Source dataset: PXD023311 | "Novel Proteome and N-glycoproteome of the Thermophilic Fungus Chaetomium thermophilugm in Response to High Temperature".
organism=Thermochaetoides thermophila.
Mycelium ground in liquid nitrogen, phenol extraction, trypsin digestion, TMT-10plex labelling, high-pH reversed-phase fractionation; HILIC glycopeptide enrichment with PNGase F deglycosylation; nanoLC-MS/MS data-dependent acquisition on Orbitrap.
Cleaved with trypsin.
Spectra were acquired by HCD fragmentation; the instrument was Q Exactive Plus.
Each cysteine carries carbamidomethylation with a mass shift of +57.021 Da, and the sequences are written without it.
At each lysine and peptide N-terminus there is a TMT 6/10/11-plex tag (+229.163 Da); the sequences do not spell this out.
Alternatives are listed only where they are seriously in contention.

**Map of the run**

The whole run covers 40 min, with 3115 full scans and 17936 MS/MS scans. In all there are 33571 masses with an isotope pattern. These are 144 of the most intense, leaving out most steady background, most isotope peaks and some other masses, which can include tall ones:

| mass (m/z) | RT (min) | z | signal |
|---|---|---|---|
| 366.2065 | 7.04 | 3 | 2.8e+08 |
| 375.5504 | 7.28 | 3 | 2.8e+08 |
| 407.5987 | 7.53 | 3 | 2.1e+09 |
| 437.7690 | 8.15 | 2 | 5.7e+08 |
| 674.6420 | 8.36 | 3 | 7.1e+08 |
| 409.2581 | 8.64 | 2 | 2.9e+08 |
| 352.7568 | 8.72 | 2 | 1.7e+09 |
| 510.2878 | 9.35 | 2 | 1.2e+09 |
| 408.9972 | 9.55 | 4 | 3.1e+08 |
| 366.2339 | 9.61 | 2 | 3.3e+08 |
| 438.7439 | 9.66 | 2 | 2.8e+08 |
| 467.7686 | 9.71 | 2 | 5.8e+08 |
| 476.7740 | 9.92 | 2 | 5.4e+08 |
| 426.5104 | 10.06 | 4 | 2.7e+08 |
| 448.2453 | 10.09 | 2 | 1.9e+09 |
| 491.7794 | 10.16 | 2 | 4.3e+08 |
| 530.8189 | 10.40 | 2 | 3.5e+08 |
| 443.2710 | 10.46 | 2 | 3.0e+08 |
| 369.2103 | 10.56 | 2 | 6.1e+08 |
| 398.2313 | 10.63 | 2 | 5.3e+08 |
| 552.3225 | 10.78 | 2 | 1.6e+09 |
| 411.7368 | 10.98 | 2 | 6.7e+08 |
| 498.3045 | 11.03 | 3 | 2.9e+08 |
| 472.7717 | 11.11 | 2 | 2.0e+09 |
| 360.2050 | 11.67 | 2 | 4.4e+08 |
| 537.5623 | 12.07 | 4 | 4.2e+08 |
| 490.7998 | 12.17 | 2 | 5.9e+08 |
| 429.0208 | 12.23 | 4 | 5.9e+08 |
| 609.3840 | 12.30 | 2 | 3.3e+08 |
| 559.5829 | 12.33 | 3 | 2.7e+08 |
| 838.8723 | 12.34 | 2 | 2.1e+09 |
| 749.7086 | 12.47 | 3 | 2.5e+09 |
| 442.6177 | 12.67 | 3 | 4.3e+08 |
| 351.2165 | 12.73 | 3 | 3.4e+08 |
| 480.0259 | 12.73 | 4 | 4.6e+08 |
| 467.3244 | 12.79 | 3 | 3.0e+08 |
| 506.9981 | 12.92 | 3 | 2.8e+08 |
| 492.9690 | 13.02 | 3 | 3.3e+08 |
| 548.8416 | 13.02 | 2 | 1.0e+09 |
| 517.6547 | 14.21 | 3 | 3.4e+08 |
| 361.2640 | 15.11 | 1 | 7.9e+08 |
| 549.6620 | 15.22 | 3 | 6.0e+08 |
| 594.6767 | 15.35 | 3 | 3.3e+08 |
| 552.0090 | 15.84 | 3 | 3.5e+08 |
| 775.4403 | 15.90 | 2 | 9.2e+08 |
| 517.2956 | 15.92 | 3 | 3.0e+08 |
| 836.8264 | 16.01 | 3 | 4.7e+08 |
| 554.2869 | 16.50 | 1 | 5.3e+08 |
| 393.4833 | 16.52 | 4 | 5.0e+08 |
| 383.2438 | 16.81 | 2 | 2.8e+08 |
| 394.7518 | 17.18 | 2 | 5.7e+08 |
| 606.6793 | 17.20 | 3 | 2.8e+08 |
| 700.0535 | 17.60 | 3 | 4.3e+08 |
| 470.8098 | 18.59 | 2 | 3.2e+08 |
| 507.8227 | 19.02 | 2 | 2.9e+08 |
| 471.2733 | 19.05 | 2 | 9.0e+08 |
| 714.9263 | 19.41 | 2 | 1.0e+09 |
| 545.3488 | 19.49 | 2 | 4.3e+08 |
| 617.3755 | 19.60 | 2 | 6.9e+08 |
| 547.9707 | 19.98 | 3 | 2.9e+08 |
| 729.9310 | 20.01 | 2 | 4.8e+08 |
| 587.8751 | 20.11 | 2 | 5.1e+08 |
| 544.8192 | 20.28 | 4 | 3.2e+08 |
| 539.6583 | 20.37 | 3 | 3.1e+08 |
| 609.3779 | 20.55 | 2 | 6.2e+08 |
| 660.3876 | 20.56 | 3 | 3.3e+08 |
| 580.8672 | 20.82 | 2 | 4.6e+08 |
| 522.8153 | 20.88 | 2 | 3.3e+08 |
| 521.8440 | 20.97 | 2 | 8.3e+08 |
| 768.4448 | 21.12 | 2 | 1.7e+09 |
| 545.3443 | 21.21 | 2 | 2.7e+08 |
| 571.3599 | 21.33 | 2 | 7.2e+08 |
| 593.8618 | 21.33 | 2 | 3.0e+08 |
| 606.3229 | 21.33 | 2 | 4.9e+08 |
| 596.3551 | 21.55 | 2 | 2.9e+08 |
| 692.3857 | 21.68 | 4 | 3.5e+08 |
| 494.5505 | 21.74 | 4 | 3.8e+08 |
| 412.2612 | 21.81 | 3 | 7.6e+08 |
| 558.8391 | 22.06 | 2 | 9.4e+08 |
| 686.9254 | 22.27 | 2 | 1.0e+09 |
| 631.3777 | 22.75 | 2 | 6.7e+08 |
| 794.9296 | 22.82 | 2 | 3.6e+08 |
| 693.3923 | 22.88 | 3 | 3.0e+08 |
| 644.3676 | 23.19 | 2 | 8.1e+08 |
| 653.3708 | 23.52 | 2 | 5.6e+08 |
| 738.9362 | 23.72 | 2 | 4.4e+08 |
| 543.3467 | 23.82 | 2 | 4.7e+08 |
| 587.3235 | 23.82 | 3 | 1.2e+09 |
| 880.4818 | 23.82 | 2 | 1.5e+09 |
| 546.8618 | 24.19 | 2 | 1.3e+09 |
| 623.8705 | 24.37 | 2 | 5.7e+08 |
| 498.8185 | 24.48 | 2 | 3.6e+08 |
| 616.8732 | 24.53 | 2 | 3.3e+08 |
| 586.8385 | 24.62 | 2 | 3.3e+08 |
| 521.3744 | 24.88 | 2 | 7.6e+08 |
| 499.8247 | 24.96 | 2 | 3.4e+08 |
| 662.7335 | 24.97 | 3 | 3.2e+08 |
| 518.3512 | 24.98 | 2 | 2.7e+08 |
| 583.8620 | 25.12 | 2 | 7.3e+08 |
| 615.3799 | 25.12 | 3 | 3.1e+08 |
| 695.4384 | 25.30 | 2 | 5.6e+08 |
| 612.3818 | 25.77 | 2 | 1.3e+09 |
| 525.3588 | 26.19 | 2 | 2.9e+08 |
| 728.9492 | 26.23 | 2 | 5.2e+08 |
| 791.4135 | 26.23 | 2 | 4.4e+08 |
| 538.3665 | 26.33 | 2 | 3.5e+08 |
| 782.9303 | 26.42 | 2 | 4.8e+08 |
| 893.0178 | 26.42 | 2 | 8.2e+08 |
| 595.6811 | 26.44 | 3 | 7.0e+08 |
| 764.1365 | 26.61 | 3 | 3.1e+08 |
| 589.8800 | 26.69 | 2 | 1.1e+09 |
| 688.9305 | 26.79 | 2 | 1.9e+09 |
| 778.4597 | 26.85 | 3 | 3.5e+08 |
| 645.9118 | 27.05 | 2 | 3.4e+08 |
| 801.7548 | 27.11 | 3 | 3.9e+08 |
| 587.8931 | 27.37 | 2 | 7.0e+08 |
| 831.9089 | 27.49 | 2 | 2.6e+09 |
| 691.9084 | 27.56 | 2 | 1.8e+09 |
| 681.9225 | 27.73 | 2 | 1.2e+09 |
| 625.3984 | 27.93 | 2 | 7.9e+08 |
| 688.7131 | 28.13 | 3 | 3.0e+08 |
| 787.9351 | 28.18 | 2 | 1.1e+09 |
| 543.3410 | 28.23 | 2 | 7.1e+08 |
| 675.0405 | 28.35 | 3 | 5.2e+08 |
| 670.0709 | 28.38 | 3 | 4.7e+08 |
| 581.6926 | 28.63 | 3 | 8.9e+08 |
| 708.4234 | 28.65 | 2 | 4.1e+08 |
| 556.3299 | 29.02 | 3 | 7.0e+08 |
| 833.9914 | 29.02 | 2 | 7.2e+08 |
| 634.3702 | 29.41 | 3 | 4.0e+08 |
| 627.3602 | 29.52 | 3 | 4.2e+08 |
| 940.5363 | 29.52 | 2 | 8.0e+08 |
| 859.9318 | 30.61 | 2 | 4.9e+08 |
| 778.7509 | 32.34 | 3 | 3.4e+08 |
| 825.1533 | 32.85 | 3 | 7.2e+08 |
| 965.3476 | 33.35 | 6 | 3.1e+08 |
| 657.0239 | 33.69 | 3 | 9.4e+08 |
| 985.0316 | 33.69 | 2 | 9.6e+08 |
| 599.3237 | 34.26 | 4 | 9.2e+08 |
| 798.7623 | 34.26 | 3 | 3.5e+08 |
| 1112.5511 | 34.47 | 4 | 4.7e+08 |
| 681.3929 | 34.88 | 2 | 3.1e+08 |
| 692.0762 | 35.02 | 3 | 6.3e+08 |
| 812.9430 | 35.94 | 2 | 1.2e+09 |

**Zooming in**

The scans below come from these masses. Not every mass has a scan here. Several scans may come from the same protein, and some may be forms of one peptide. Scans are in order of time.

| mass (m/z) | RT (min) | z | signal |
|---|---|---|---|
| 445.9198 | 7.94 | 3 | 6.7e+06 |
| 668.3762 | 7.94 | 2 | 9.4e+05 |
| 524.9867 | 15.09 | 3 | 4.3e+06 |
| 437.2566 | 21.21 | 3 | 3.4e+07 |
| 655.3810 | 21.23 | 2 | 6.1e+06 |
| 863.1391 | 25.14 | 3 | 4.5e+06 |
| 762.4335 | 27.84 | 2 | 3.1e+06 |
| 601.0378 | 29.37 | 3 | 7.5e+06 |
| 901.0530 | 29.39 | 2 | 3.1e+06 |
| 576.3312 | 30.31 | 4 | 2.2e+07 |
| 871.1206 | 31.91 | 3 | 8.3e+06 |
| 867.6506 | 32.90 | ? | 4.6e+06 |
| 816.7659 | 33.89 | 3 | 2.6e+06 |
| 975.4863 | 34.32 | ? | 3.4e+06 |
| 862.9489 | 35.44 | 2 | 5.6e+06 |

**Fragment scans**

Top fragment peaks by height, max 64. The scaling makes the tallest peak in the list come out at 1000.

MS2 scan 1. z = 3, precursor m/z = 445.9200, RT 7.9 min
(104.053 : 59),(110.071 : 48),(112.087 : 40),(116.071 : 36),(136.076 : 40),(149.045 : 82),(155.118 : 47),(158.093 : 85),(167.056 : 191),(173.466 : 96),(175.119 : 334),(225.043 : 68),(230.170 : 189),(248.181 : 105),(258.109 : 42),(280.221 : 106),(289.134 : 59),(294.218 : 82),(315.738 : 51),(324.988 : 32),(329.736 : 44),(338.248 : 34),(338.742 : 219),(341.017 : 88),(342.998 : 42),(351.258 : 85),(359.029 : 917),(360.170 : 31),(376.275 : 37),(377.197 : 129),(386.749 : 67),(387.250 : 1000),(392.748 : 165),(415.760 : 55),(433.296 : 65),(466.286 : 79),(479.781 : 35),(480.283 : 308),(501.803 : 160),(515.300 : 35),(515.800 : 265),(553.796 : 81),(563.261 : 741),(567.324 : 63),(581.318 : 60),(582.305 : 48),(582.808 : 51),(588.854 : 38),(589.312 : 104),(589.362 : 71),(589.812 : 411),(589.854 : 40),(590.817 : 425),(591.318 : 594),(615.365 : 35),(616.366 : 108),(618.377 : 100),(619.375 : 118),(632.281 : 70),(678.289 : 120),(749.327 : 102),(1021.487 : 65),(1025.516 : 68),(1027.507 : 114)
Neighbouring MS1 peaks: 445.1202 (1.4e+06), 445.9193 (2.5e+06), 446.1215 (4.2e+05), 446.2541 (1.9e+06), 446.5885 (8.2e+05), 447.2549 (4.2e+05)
Ion assignments: 175.119 [y1+]; 377.197 [y3+]; 563.261 [y5+]; 678.289 [y6+]; 749.327 [y7+]; 294.218 [b1++]; 329.736 [b2++]; 387.250 [b3++]; 415.760 [b4++]; 480.283 [b5++]; 515.800 [b6++]; 581.318 [b7++]; 158.093 [y1-NH3+]; 289.134 [y2-NH3+]; 360.170 [y3-NH3+]; 258.109 [int GEA]; 104.053 [Imm-M]; 112.087 [Imm-R-NH3]; 230.170 [intact tag]
Call: KAN[Deamidated]GEAMR
Confidence: 99%
Alternatives: none found
Source protein: ethanolamine-phosphate cytidylyltransferase (CTHT_0063050, G0SEA4, Chaetomium thermophilum)

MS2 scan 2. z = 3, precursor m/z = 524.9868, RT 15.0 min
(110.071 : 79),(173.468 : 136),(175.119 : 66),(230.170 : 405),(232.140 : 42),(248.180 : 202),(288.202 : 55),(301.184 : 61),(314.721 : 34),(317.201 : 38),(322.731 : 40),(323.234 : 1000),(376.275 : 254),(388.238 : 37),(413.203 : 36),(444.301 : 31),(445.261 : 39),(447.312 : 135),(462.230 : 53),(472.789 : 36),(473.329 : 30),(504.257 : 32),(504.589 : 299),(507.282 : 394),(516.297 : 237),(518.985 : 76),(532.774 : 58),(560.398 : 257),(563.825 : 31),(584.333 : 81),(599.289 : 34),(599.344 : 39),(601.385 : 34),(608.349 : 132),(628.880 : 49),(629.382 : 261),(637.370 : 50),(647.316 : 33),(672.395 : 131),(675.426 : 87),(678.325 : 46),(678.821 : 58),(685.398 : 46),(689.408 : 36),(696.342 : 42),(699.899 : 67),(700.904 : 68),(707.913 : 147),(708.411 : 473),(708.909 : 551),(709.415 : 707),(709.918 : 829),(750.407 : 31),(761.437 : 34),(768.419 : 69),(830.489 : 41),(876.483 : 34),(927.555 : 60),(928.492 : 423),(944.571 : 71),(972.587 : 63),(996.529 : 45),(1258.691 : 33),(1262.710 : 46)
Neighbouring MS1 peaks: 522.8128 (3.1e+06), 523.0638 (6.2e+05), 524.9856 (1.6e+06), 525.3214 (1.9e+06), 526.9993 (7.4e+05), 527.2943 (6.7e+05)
Ion assignments: 376.275 [y1+]; 447.312 [y2+]; 560.398 [y3+]; 675.426 [y4+]; 972.587 [y7+]; 445.261 [b3+]; 301.184 [b4++]; 507.282 [b8++]; 563.825 [b9++]; 599.344 [b10++]; 584.333 [b4-NH3+]; 768.419 [b6-NH3+]; 996.529 [b8-NH3+]; 518.985 [parent-H2O+++]; 230.170 [intact tag]
Call: GSARPSLDIAK
Confidence: 98%
Alternatives: none found
Source protein: Putative lipid-binding protein (CTHT_0056130, G0SC68, Chaetomium thermophilum)

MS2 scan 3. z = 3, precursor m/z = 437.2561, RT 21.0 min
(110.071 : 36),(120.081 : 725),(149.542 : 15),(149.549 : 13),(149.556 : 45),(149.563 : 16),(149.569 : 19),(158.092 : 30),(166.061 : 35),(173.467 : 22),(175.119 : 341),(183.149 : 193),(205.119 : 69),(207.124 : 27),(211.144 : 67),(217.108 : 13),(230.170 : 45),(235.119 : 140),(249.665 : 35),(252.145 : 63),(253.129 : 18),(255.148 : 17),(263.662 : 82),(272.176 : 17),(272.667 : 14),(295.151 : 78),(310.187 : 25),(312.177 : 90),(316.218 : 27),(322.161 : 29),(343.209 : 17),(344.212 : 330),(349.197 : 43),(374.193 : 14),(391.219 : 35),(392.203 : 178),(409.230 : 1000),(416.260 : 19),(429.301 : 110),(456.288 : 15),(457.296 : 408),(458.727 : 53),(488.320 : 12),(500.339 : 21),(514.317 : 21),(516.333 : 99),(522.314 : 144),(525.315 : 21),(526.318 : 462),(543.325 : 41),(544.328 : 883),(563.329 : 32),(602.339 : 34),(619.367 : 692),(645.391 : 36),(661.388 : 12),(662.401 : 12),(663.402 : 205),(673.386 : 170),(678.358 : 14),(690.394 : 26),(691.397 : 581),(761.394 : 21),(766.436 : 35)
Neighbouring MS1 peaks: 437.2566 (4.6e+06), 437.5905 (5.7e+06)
Ion assignments: 175.119 [y1+]; 312.177 [y2+]; 409.230 [y3+]; 205.119 [y3++]; 522.314 [y4+]; 619.367 [y5+]; 310.187 [y5++]; 766.436 [y6+]; 344.212 [b1+]; 457.296 [b2+]; 544.328 [b3+]; 691.397 [b4+]; 158.092 [y1-NH3+]; 295.151 [y2-NH3+]; 391.219 [y3-H2O+]; 392.203 [y3-NH3+]; 602.339 [y5-NH3+]; 526.318 [b3-H2O+]; 673.386 [b4-H2O+]; 316.218 [a1+]; 429.301 [a2+]; 516.333 [a3+]; 663.402 [a4+]; 183.149 [int PL-CO]; 207.124 [int PH-CO]; 211.144 [int PL]; 235.119 [int PH]; 110.071 [Imm-H]; 120.081 [Imm-F]; 230.170 [intact tag]
Call: NLSFPLPHR
Confidence: 99%
Alternatives: none found
Source protein: 60S ribosomal protein L20 (CTHT_0056900, G0SCE2, Chaetomium thermophilum)

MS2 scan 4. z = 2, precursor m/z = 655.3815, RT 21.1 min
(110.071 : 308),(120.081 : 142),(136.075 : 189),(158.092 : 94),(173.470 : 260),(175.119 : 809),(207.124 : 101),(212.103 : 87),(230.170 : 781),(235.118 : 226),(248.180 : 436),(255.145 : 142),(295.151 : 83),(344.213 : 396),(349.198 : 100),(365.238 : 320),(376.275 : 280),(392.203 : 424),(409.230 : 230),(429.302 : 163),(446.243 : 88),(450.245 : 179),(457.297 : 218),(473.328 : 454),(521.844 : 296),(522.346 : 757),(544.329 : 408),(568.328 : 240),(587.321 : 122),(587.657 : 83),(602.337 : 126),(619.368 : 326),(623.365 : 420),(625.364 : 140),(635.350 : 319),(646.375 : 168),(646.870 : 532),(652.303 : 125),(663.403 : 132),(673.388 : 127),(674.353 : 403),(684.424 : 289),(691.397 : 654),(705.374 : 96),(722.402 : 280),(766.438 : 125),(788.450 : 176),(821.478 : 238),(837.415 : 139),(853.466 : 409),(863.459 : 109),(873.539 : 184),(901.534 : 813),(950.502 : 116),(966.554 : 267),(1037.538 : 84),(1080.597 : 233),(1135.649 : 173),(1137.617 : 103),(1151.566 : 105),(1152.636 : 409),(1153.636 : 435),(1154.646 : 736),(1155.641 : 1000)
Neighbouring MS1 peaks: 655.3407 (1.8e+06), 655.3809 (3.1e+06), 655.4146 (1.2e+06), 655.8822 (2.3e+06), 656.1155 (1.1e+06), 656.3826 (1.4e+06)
The same neutral mass as scan 3, at another charge and at about the same time. Recurring here: that scan's b1+, b2+, b3+, b4+, y1+, y3+, y5+ and y6+.
Ion assignments: 175.119 [y1+]; 409.230 [y3+]; 619.368 [y5+]; 766.438 [y6+]; 853.466 [y7+]; 966.554 [y8+]; 344.213 [b1+]; 457.297 [b2+]; 544.329 [b3+]; 691.397 [b4+]; 788.450 [b5+]; 901.534 [b6+]; 1135.649 [b8+]; 568.328 [b8++]; 158.092 [y1-NH3+]; 295.151 [y2-NH3+]; 392.203 [y3-NH3+]; 602.337 [y5-NH3+]; 673.388 [b4-H2O+]; 429.302 [a2+]; 663.403 [a4+]; 873.539 [a6+]; 646.375 [parent-H2O++]; 646.870 [parent-NH3++]; 207.124 [int PH-CO]; 235.118 [int PH]; 110.071 [Imm-H]; 120.081 [Imm-F]; 230.170 [intact tag]
Call: NLSFPLPHR
Confidence: 99%
Alternatives: none found
Source protein: 60S ribosomal protein L20 (CTHT_0056900, G0SCE2, Chaetomium thermophilum)

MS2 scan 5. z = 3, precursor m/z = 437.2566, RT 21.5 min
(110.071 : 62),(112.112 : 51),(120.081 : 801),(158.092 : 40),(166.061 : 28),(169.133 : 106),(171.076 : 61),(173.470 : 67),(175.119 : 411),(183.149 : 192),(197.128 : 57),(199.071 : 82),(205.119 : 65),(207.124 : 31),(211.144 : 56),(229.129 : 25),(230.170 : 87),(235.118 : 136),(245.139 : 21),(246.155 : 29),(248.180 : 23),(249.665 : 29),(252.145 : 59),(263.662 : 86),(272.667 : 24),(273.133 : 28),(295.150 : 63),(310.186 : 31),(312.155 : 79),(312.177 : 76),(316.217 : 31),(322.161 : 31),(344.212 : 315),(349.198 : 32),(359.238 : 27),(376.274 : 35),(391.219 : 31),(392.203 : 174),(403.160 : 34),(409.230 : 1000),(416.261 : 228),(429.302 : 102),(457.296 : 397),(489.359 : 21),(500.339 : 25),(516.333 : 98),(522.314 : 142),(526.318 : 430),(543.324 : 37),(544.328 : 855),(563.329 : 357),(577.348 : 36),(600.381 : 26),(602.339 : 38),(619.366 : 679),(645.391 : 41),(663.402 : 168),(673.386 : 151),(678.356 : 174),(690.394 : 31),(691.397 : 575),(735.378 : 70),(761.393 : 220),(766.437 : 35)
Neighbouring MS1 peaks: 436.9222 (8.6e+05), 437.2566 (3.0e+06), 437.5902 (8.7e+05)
Same neutral mass as scan 4, at another charge and at about the same time. Shared peaks include scan 4's b1+, b2+, b3+, b4+, y1+, y3+, y5+ and y6+.
Ion assignments: 175.119 [y1+]; 312.177 [y2+]; 409.230 [y3+]; 205.119 [y3++]; 522.314 [y4+]; 619.366 [y5+]; 310.186 [y5++]; 766.437 [y6+]; 344.212 [b1+]; 457.296 [b2+]; 544.328 [b3+]; 691.397 [b4+]; 158.092 [y1-NH3+]; 295.150 [y2-NH3+]; 391.219 [y3-H2O+]; 392.203 [y3-NH3+]; 602.339 [y5-NH3+]; 526.318 [b3-H2O+]; 673.386 [b4-H2O+]; 316.217 [a1+]; 429.302 [a2+]; 516.333 [a3+]; 663.402 [a4+]; 183.149 [int PL-CO]; 207.124 [int PH-CO]; 211.144 [int PL]; 235.118 [int PH]; 110.071 [Imm-H]; 120.081 [Imm-F]; 230.170 [intact tag]
Call: NLSFPLPHR
Confidence: 99%
Alternatives: none found
Source protein: 60S ribosomal protein L20 (CTHT_0056900, G0SCE2, Chaetomium thermophilum)

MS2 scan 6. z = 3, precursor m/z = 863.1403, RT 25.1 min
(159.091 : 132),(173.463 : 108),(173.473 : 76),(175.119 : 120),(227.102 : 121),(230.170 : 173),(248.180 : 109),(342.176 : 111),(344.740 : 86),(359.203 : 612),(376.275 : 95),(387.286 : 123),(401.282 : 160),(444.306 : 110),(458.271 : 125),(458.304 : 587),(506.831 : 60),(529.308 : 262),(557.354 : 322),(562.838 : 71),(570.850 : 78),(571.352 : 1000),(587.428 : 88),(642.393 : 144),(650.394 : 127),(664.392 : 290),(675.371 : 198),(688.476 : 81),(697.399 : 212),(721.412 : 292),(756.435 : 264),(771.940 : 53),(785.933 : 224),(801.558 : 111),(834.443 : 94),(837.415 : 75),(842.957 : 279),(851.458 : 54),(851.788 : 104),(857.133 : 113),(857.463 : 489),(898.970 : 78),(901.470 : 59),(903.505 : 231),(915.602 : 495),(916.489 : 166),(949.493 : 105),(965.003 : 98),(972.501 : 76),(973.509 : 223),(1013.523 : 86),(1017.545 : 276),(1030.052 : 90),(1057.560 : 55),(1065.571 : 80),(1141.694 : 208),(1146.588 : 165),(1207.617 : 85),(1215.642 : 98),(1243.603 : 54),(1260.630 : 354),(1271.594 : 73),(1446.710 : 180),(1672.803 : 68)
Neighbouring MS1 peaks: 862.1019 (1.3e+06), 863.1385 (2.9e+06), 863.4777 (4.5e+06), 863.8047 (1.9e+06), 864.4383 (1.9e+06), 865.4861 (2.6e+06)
Ion assignments: 175.119 [y1+]; 359.203 [y3+]; 458.271 [y4+]; 529.308 [y5+]; 642.393 [y6+]; 756.435 [y7+]; 903.505 [y8+]; 1017.545 [y9+]; 1146.588 [y10+]; 1260.630 [y11+]; 1446.710 [y12+]; 1672.803 [y14+]; 587.428 [b1+]; 688.476 [b2+]; 344.740 [b2++]; 801.558 [b3+]; 401.282 [b3++]; 915.602 [b4+]; 458.304 [b4++]; 506.831 [b5++]; 1141.694 [b6+]; 571.352 [b6++]; 664.392 [b7++]; 721.412 [b8++]; 785.933 [b9++]; 842.957 [b10++]; 916.489 [b11++]; 973.509 [b12++]; 1030.052 [b13++]; 1065.571 [b14++]; 342.176 [y3-NH3+]; 1243.603 [y11-NH3+]; 562.838 [b6-NH3++]; 834.443 [b10-NH3++]; 965.003 [b12-NH3++]; 857.133 [parent-H2O+++]; 857.463 [parent-NH3+++]; 227.102 [int PE]; 159.091 [Imm-W]; 230.170 [intact tag]
Call: KTLNPEWNENFNIAVPSR
Confidence: 99%
Alternatives: none found
Source protein: Putative lipid-binding protein (CTHT_0056130, G0SC68, Chaetomium thermophilum)

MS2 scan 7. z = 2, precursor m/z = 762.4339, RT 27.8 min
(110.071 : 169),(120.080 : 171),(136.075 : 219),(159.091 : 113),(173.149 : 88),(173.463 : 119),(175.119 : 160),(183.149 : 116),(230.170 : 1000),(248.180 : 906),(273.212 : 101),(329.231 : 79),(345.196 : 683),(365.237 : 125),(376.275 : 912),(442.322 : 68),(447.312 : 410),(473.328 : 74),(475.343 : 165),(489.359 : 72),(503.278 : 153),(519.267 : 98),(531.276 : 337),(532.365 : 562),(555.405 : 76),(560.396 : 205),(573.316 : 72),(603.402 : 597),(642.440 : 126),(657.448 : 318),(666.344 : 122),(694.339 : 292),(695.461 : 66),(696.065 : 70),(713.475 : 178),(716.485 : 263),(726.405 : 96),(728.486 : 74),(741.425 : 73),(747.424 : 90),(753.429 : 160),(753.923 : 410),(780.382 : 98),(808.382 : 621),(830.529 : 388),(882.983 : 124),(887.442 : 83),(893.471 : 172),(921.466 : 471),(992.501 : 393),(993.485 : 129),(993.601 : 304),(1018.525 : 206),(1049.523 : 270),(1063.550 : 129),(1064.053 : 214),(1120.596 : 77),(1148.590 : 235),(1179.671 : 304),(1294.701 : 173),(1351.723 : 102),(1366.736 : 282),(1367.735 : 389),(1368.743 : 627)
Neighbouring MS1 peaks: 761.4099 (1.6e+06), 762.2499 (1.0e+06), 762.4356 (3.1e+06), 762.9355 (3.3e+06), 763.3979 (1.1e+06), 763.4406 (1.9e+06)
Ion assignments: 376.275 [y1+]; 475.343 [y2+]; 532.365 [y3+]; 603.402 [y4+]; 716.485 [y5+]; 830.529 [y6+]; 993.601 [y7+]; 1179.671 [y8+]; 345.196 [b1+]; 531.276 [b2+]; 694.339 [b3+]; 808.382 [b4+]; 921.466 [b5+]; 992.501 [b6+]; 1049.523 [b7+]; 1148.590 [b8+]; 503.278 [a2+]; 666.344 [a3+]; 780.382 [a4+]; 893.471 [a5+]; 1120.596 [a8+]; 753.429 [parent-H2O++]; 753.923 [parent-NH3++]; 136.075 [Imm-Y]; 159.091 [Imm-W]; 230.170 [intact tag]
Call: DWYNLAGVK
Confidence: 99%
Alternatives: none found
Source protein: Putative lipid-binding protein (CTHT_0056130, G0SC68, Chaetomium thermophilum)

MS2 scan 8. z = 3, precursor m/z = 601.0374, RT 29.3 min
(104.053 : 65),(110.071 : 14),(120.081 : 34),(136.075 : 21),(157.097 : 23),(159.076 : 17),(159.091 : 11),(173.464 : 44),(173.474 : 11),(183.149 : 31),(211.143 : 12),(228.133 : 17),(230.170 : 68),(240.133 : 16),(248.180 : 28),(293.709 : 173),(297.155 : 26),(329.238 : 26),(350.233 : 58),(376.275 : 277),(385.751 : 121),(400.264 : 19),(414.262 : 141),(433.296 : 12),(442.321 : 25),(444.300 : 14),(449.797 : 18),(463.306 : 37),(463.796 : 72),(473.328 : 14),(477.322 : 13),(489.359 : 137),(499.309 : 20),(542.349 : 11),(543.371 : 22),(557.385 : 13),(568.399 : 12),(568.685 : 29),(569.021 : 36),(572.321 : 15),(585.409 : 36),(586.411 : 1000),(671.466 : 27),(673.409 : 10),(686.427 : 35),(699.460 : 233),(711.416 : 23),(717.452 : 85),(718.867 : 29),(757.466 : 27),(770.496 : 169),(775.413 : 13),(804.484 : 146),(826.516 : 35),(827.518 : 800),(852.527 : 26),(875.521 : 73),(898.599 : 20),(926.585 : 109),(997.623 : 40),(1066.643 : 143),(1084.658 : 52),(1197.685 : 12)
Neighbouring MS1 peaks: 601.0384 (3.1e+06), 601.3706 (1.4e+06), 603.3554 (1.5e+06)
Ion assignments: 376.275 [y1+]; 489.359 [y2+]; 586.411 [y3+]; 293.709 [y3++]; 717.452 [y4+]; 804.484 [y5+]; 875.521 [y6+]; 329.238 [b1+]; 442.321 [b2+]; 543.371 [b3+]; 699.460 [b5+]; 770.496 [b6+]; 827.518 [b7+]; 926.585 [b8+]; 997.623 [b9+]; 1084.658 [b10+]; 568.399 [y3-H2O+]; 1066.643 [b10-H2O+]; 1197.685 [b11-H2O+]; 671.466 [a5+]; 157.097 [int GV]; 159.076 [int TG]; 183.149 [int PL-CO]; 211.143 [int PL]; 228.133 [int GVA]; 104.053 [Imm-M]; 230.170 [intact tag]
Call: VLTGVAGVASMPLK
Confidence: 99%
Alternatives: none found
Source protein: Putative lipid-binding protein (CTHT_0056130, G0SC68, Chaetomium thermophilum)

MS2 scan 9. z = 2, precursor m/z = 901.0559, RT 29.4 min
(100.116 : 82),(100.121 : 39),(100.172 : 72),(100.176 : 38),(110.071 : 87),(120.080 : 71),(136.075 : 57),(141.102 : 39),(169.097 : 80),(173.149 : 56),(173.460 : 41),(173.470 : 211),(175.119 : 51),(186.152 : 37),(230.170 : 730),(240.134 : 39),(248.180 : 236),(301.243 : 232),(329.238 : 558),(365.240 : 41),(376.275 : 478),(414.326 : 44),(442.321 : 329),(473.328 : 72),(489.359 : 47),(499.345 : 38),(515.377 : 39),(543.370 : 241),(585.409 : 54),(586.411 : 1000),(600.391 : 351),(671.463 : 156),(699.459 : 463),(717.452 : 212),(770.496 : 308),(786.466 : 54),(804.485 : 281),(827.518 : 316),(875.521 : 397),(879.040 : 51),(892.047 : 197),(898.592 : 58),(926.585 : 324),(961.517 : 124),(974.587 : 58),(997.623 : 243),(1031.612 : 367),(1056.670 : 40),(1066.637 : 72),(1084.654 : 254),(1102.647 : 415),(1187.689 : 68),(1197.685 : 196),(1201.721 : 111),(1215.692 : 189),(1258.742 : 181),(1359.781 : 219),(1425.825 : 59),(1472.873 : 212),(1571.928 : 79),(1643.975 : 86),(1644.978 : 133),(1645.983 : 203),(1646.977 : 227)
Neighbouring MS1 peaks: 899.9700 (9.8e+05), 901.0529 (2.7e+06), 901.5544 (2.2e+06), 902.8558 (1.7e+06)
The same neutral mass as scan 8, at another charge and at about the same time. The peaks in common include scan 8's b9+, b10+, y1+, y2+, y3+, y4+, y5+ and y6+.
Ion assignments: 376.275 [y1+]; 489.359 [y2+]; 586.411 [y3+]; 717.452 [y4+]; 804.485 [y5+]; 875.521 [y6+]; 974.587 [y7+]; 1031.612 [y8+]; 1102.647 [y9+]; 1201.721 [y10+]; 1258.742 [y11+]; 1359.781 [y12+]; 1472.873 [y13+]; 329.238 [b1+]; 442.321 [b2+]; 543.370 [b3+]; 600.391 [b4+]; 699.459 [b5+]; 770.496 [b6+]; 827.518 [b7+]; 926.585 [b8+]; 997.623 [b9+]; 1084.654 [b10+]; 1215.692 [b11+]; 1425.825 [b13+]; 786.466 [y5-H2O+]; 1066.637 [b10-H2O+]; 1197.685 [b11-H2O+]; 301.243 [a1+]; 414.326 [a2+]; 515.377 [a3+]; 671.463 [a5+]; 898.592 [a8+]; 892.047 [parent-H2O++]; 230.170 [intact tag]
Call: VLTGVAGVASMPLK
Confidence: 99%
Alternatives: none found
Source protein: Putative lipid-binding protein (CTHT_0056130, G0SC68, Chaetomium thermophilum)

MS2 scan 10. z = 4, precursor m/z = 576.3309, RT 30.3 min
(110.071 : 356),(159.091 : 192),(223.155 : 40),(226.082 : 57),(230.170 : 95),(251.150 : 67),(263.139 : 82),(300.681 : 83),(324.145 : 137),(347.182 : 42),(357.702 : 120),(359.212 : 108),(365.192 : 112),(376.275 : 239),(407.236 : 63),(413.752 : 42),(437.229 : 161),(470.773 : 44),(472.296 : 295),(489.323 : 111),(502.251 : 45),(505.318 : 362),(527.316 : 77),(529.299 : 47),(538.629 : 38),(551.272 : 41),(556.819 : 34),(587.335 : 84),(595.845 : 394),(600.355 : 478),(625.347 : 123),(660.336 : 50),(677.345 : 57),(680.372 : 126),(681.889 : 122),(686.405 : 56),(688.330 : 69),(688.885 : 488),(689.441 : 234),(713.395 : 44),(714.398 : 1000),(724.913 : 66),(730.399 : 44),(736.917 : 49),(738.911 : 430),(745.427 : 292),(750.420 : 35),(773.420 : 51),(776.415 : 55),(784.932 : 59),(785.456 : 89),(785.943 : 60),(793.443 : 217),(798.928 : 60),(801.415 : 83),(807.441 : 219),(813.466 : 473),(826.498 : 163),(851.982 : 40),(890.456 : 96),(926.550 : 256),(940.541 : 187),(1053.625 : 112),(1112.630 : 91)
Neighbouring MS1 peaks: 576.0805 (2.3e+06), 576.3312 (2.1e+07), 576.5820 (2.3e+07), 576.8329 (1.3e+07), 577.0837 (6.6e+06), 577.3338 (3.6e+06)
Ion assignments: 376.275 [y1+]; 505.318 [y2+]; 689.441 [y4+]; 826.498 [y5+]; 413.752 [y5++]; 940.541 [y6+]; 470.773 [y6++]; 1053.625 [y7+]; 527.316 [y7++]; 595.845 [y8++]; 688.885 [y9++]; 745.427 [y10++]; 851.982 [y12++]; 359.212 [b1+]; 472.296 [b2+]; 600.355 [b3+]; 714.398 [b4+]; 813.466 [b5+]; 926.550 [b6+]; 1112.630 [b7+]; 625.347 [b8++]; 681.889 [b9++]; 738.911 [b10++]; 807.441 [b11++]; 538.629 [b11+++]; 587.335 [y8-NH3++]; 680.372 [y9-NH3++]; 736.917 [y10-NH3++]; 730.399 [b10-NH3++]; 798.928 [b11-NH3++]; 686.405 [a4+]; 223.155 [int HL-CO]; 251.150 [int HL]; 324.145 [int WH]; 365.192 [int HLN]; 437.229 [int IWH]; 502.251 [int HLNH]; 551.272 [int WHLN]; 110.071 [Imm-H]; 159.091 [Imm-W]; 230.170 [intact tag]
Call: ELQNVIWHLNHIAEK
Confidence: 99%
Alternatives: none found
Source protein: Peptide hydrolase (CTHT_0050060, G0SBF2, Chaetomium thermophilum)

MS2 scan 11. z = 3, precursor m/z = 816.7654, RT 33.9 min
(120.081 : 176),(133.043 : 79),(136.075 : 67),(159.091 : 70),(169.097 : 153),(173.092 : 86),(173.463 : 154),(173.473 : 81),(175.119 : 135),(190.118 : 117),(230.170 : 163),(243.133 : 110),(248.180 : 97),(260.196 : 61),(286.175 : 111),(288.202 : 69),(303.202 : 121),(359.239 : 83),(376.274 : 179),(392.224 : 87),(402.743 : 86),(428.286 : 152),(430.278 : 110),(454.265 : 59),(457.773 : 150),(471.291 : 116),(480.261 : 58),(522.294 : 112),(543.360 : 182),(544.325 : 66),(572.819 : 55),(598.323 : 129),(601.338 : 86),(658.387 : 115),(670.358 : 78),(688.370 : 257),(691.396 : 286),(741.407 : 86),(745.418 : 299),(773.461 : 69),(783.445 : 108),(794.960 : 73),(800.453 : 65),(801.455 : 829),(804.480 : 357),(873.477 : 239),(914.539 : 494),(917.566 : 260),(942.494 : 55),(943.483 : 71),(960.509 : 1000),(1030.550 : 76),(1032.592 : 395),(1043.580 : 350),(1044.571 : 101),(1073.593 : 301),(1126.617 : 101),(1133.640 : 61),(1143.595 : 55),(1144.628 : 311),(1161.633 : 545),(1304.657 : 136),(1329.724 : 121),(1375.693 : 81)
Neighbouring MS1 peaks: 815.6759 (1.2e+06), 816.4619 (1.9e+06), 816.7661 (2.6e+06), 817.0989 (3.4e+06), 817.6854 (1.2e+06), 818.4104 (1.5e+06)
Ion assignments: 175.119 [y1+]; 288.202 [y2+]; 359.239 [y3+]; 430.278 [y4+]; 543.360 [y5+]; 658.387 [y6+]; 745.418 [y7+]; 873.477 [y8+]; 960.509 [y9+]; 1073.593 [y10+]; 572.819 [y11++]; 601.338 [b3+]; 688.370 [b4+]; 801.455 [b5+]; 914.539 [b6+]; 1043.580 [b7+]; 1144.628 [b8+]; 1304.657 [b9+]; 1375.693 [b10+]; 942.494 [y9-H2O+]; 943.483 [y9-NH3+]; 670.358 [b4-H2O+]; 783.445 [b5-H2O+]; 1126.617 [b8-H2O+]; 773.461 [a5+]; 243.133 [int LE]; 133.043 [Imm-C(cam)]; 230.170 [intact tag]
Call: ELESLLETCAISQSDLAALR
Confidence: 99%
Alternatives: none found
Source protein: Putative exocyst complex component sec3 protein (CTHT_0043330, G0S8T7, Chaetomium thermophilum)

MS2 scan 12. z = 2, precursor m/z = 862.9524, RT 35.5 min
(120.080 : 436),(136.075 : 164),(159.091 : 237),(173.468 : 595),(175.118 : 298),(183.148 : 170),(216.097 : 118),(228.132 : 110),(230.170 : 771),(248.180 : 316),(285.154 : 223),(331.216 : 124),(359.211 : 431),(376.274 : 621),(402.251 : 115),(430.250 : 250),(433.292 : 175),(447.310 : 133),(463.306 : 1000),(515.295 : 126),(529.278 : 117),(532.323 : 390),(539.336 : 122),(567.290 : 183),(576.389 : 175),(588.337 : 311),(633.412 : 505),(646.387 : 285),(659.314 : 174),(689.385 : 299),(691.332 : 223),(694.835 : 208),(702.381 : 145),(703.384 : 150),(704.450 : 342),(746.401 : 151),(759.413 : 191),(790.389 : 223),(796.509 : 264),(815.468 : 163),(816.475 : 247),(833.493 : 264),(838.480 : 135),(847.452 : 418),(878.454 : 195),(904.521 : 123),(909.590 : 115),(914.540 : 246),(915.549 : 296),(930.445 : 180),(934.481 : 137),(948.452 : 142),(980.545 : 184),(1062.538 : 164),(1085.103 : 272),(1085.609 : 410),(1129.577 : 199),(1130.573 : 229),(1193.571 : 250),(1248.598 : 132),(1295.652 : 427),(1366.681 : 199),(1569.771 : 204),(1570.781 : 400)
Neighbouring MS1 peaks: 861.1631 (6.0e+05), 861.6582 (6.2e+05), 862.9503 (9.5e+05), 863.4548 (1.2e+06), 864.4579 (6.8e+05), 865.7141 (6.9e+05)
Ion assignments: 175.118 [y1+]; 532.323 [y4+]; 847.452 [y6+]; 1295.652 [y10+]; 1366.681 [y11+]; 359.211 [b1+]; 430.250 [b2+]; 878.454 [b6+]; 1193.571 [b8+]; 515.295 [y4-NH3+]; 331.216 [a1+]; 402.251 [a2+]; 120.080 [Imm-F]; 159.091 [Imm-W]; 230.170 [intact tag]
Call: EAPFGFWEPFLR
Confidence: 75%
Alternatives: none found
Source protein: Dehydrogenase-like protein (CTHT_0020830, G0S3F5, Chaetomium thermophilum), if the peptide is right

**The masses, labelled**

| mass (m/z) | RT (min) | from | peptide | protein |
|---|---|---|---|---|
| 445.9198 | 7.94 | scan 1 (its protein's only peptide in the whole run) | KAN[Deamidated]GEAMR | ethanolamine-phosphate cytidylyltransferase (G0SEA4) (rests on one peptide) |
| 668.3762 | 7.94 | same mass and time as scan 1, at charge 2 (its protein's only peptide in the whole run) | KAN[Deamidated]GEAMR | ethanolamine-phosphate cytidylyltransferase (G0SEA4) (rests on one peptide) |
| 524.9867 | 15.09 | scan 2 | GSARPSLDIAK | Putative lipid-binding protein (G0SC68) |
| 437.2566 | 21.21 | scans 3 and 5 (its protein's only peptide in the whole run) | NLSFPLPHR | 60S ribosomal protein L20 (G0SCE2) (rests on one peptide) |
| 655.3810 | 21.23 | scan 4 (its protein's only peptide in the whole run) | NLSFPLPHR | 60S ribosomal protein L20 (G0SCE2) (rests on one peptide) |
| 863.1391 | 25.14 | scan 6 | KTLNPEWNENFNIAVPSR | Putative lipid-binding protein (G0SC68) |
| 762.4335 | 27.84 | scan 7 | DWYNLAGVK | Putative lipid-binding protein (G0SC68) |
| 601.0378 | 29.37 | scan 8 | VLTGVAGVASMPLK | Putative lipid-binding protein (G0SC68) |
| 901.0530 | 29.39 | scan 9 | VLTGVAGVASMPLK | Putative lipid-binding protein (G0SC68) |
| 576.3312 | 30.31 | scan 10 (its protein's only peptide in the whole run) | ELQNVIWHLNHIAEK | Peptide hydrolase (G0SBF2) (rests on one peptide) |
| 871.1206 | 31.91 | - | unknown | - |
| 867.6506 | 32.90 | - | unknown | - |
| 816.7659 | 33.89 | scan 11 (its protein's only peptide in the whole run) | ELESLLETCAISQSDLAALR | Putative exocyst complex component sec3 protein (G0S8T7) (rests on one peptide) |
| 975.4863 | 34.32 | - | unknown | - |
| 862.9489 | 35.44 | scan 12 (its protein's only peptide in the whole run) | EAPFGFWEPFLR (uncertain) | Dehydrogenase-like protein (G0S3F5), if the peptide is right (rests on one peptide) |

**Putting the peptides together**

- Scans 2, 6, 7, 8 and 9: 4 peptides of Putative lipid-binding protein (CTHT_0056130, G0SC68, Chaetomium thermophilum). These scans cover residues 684-692, 903-913, 1137-1154 and 1235-1248 of its 1993 residues.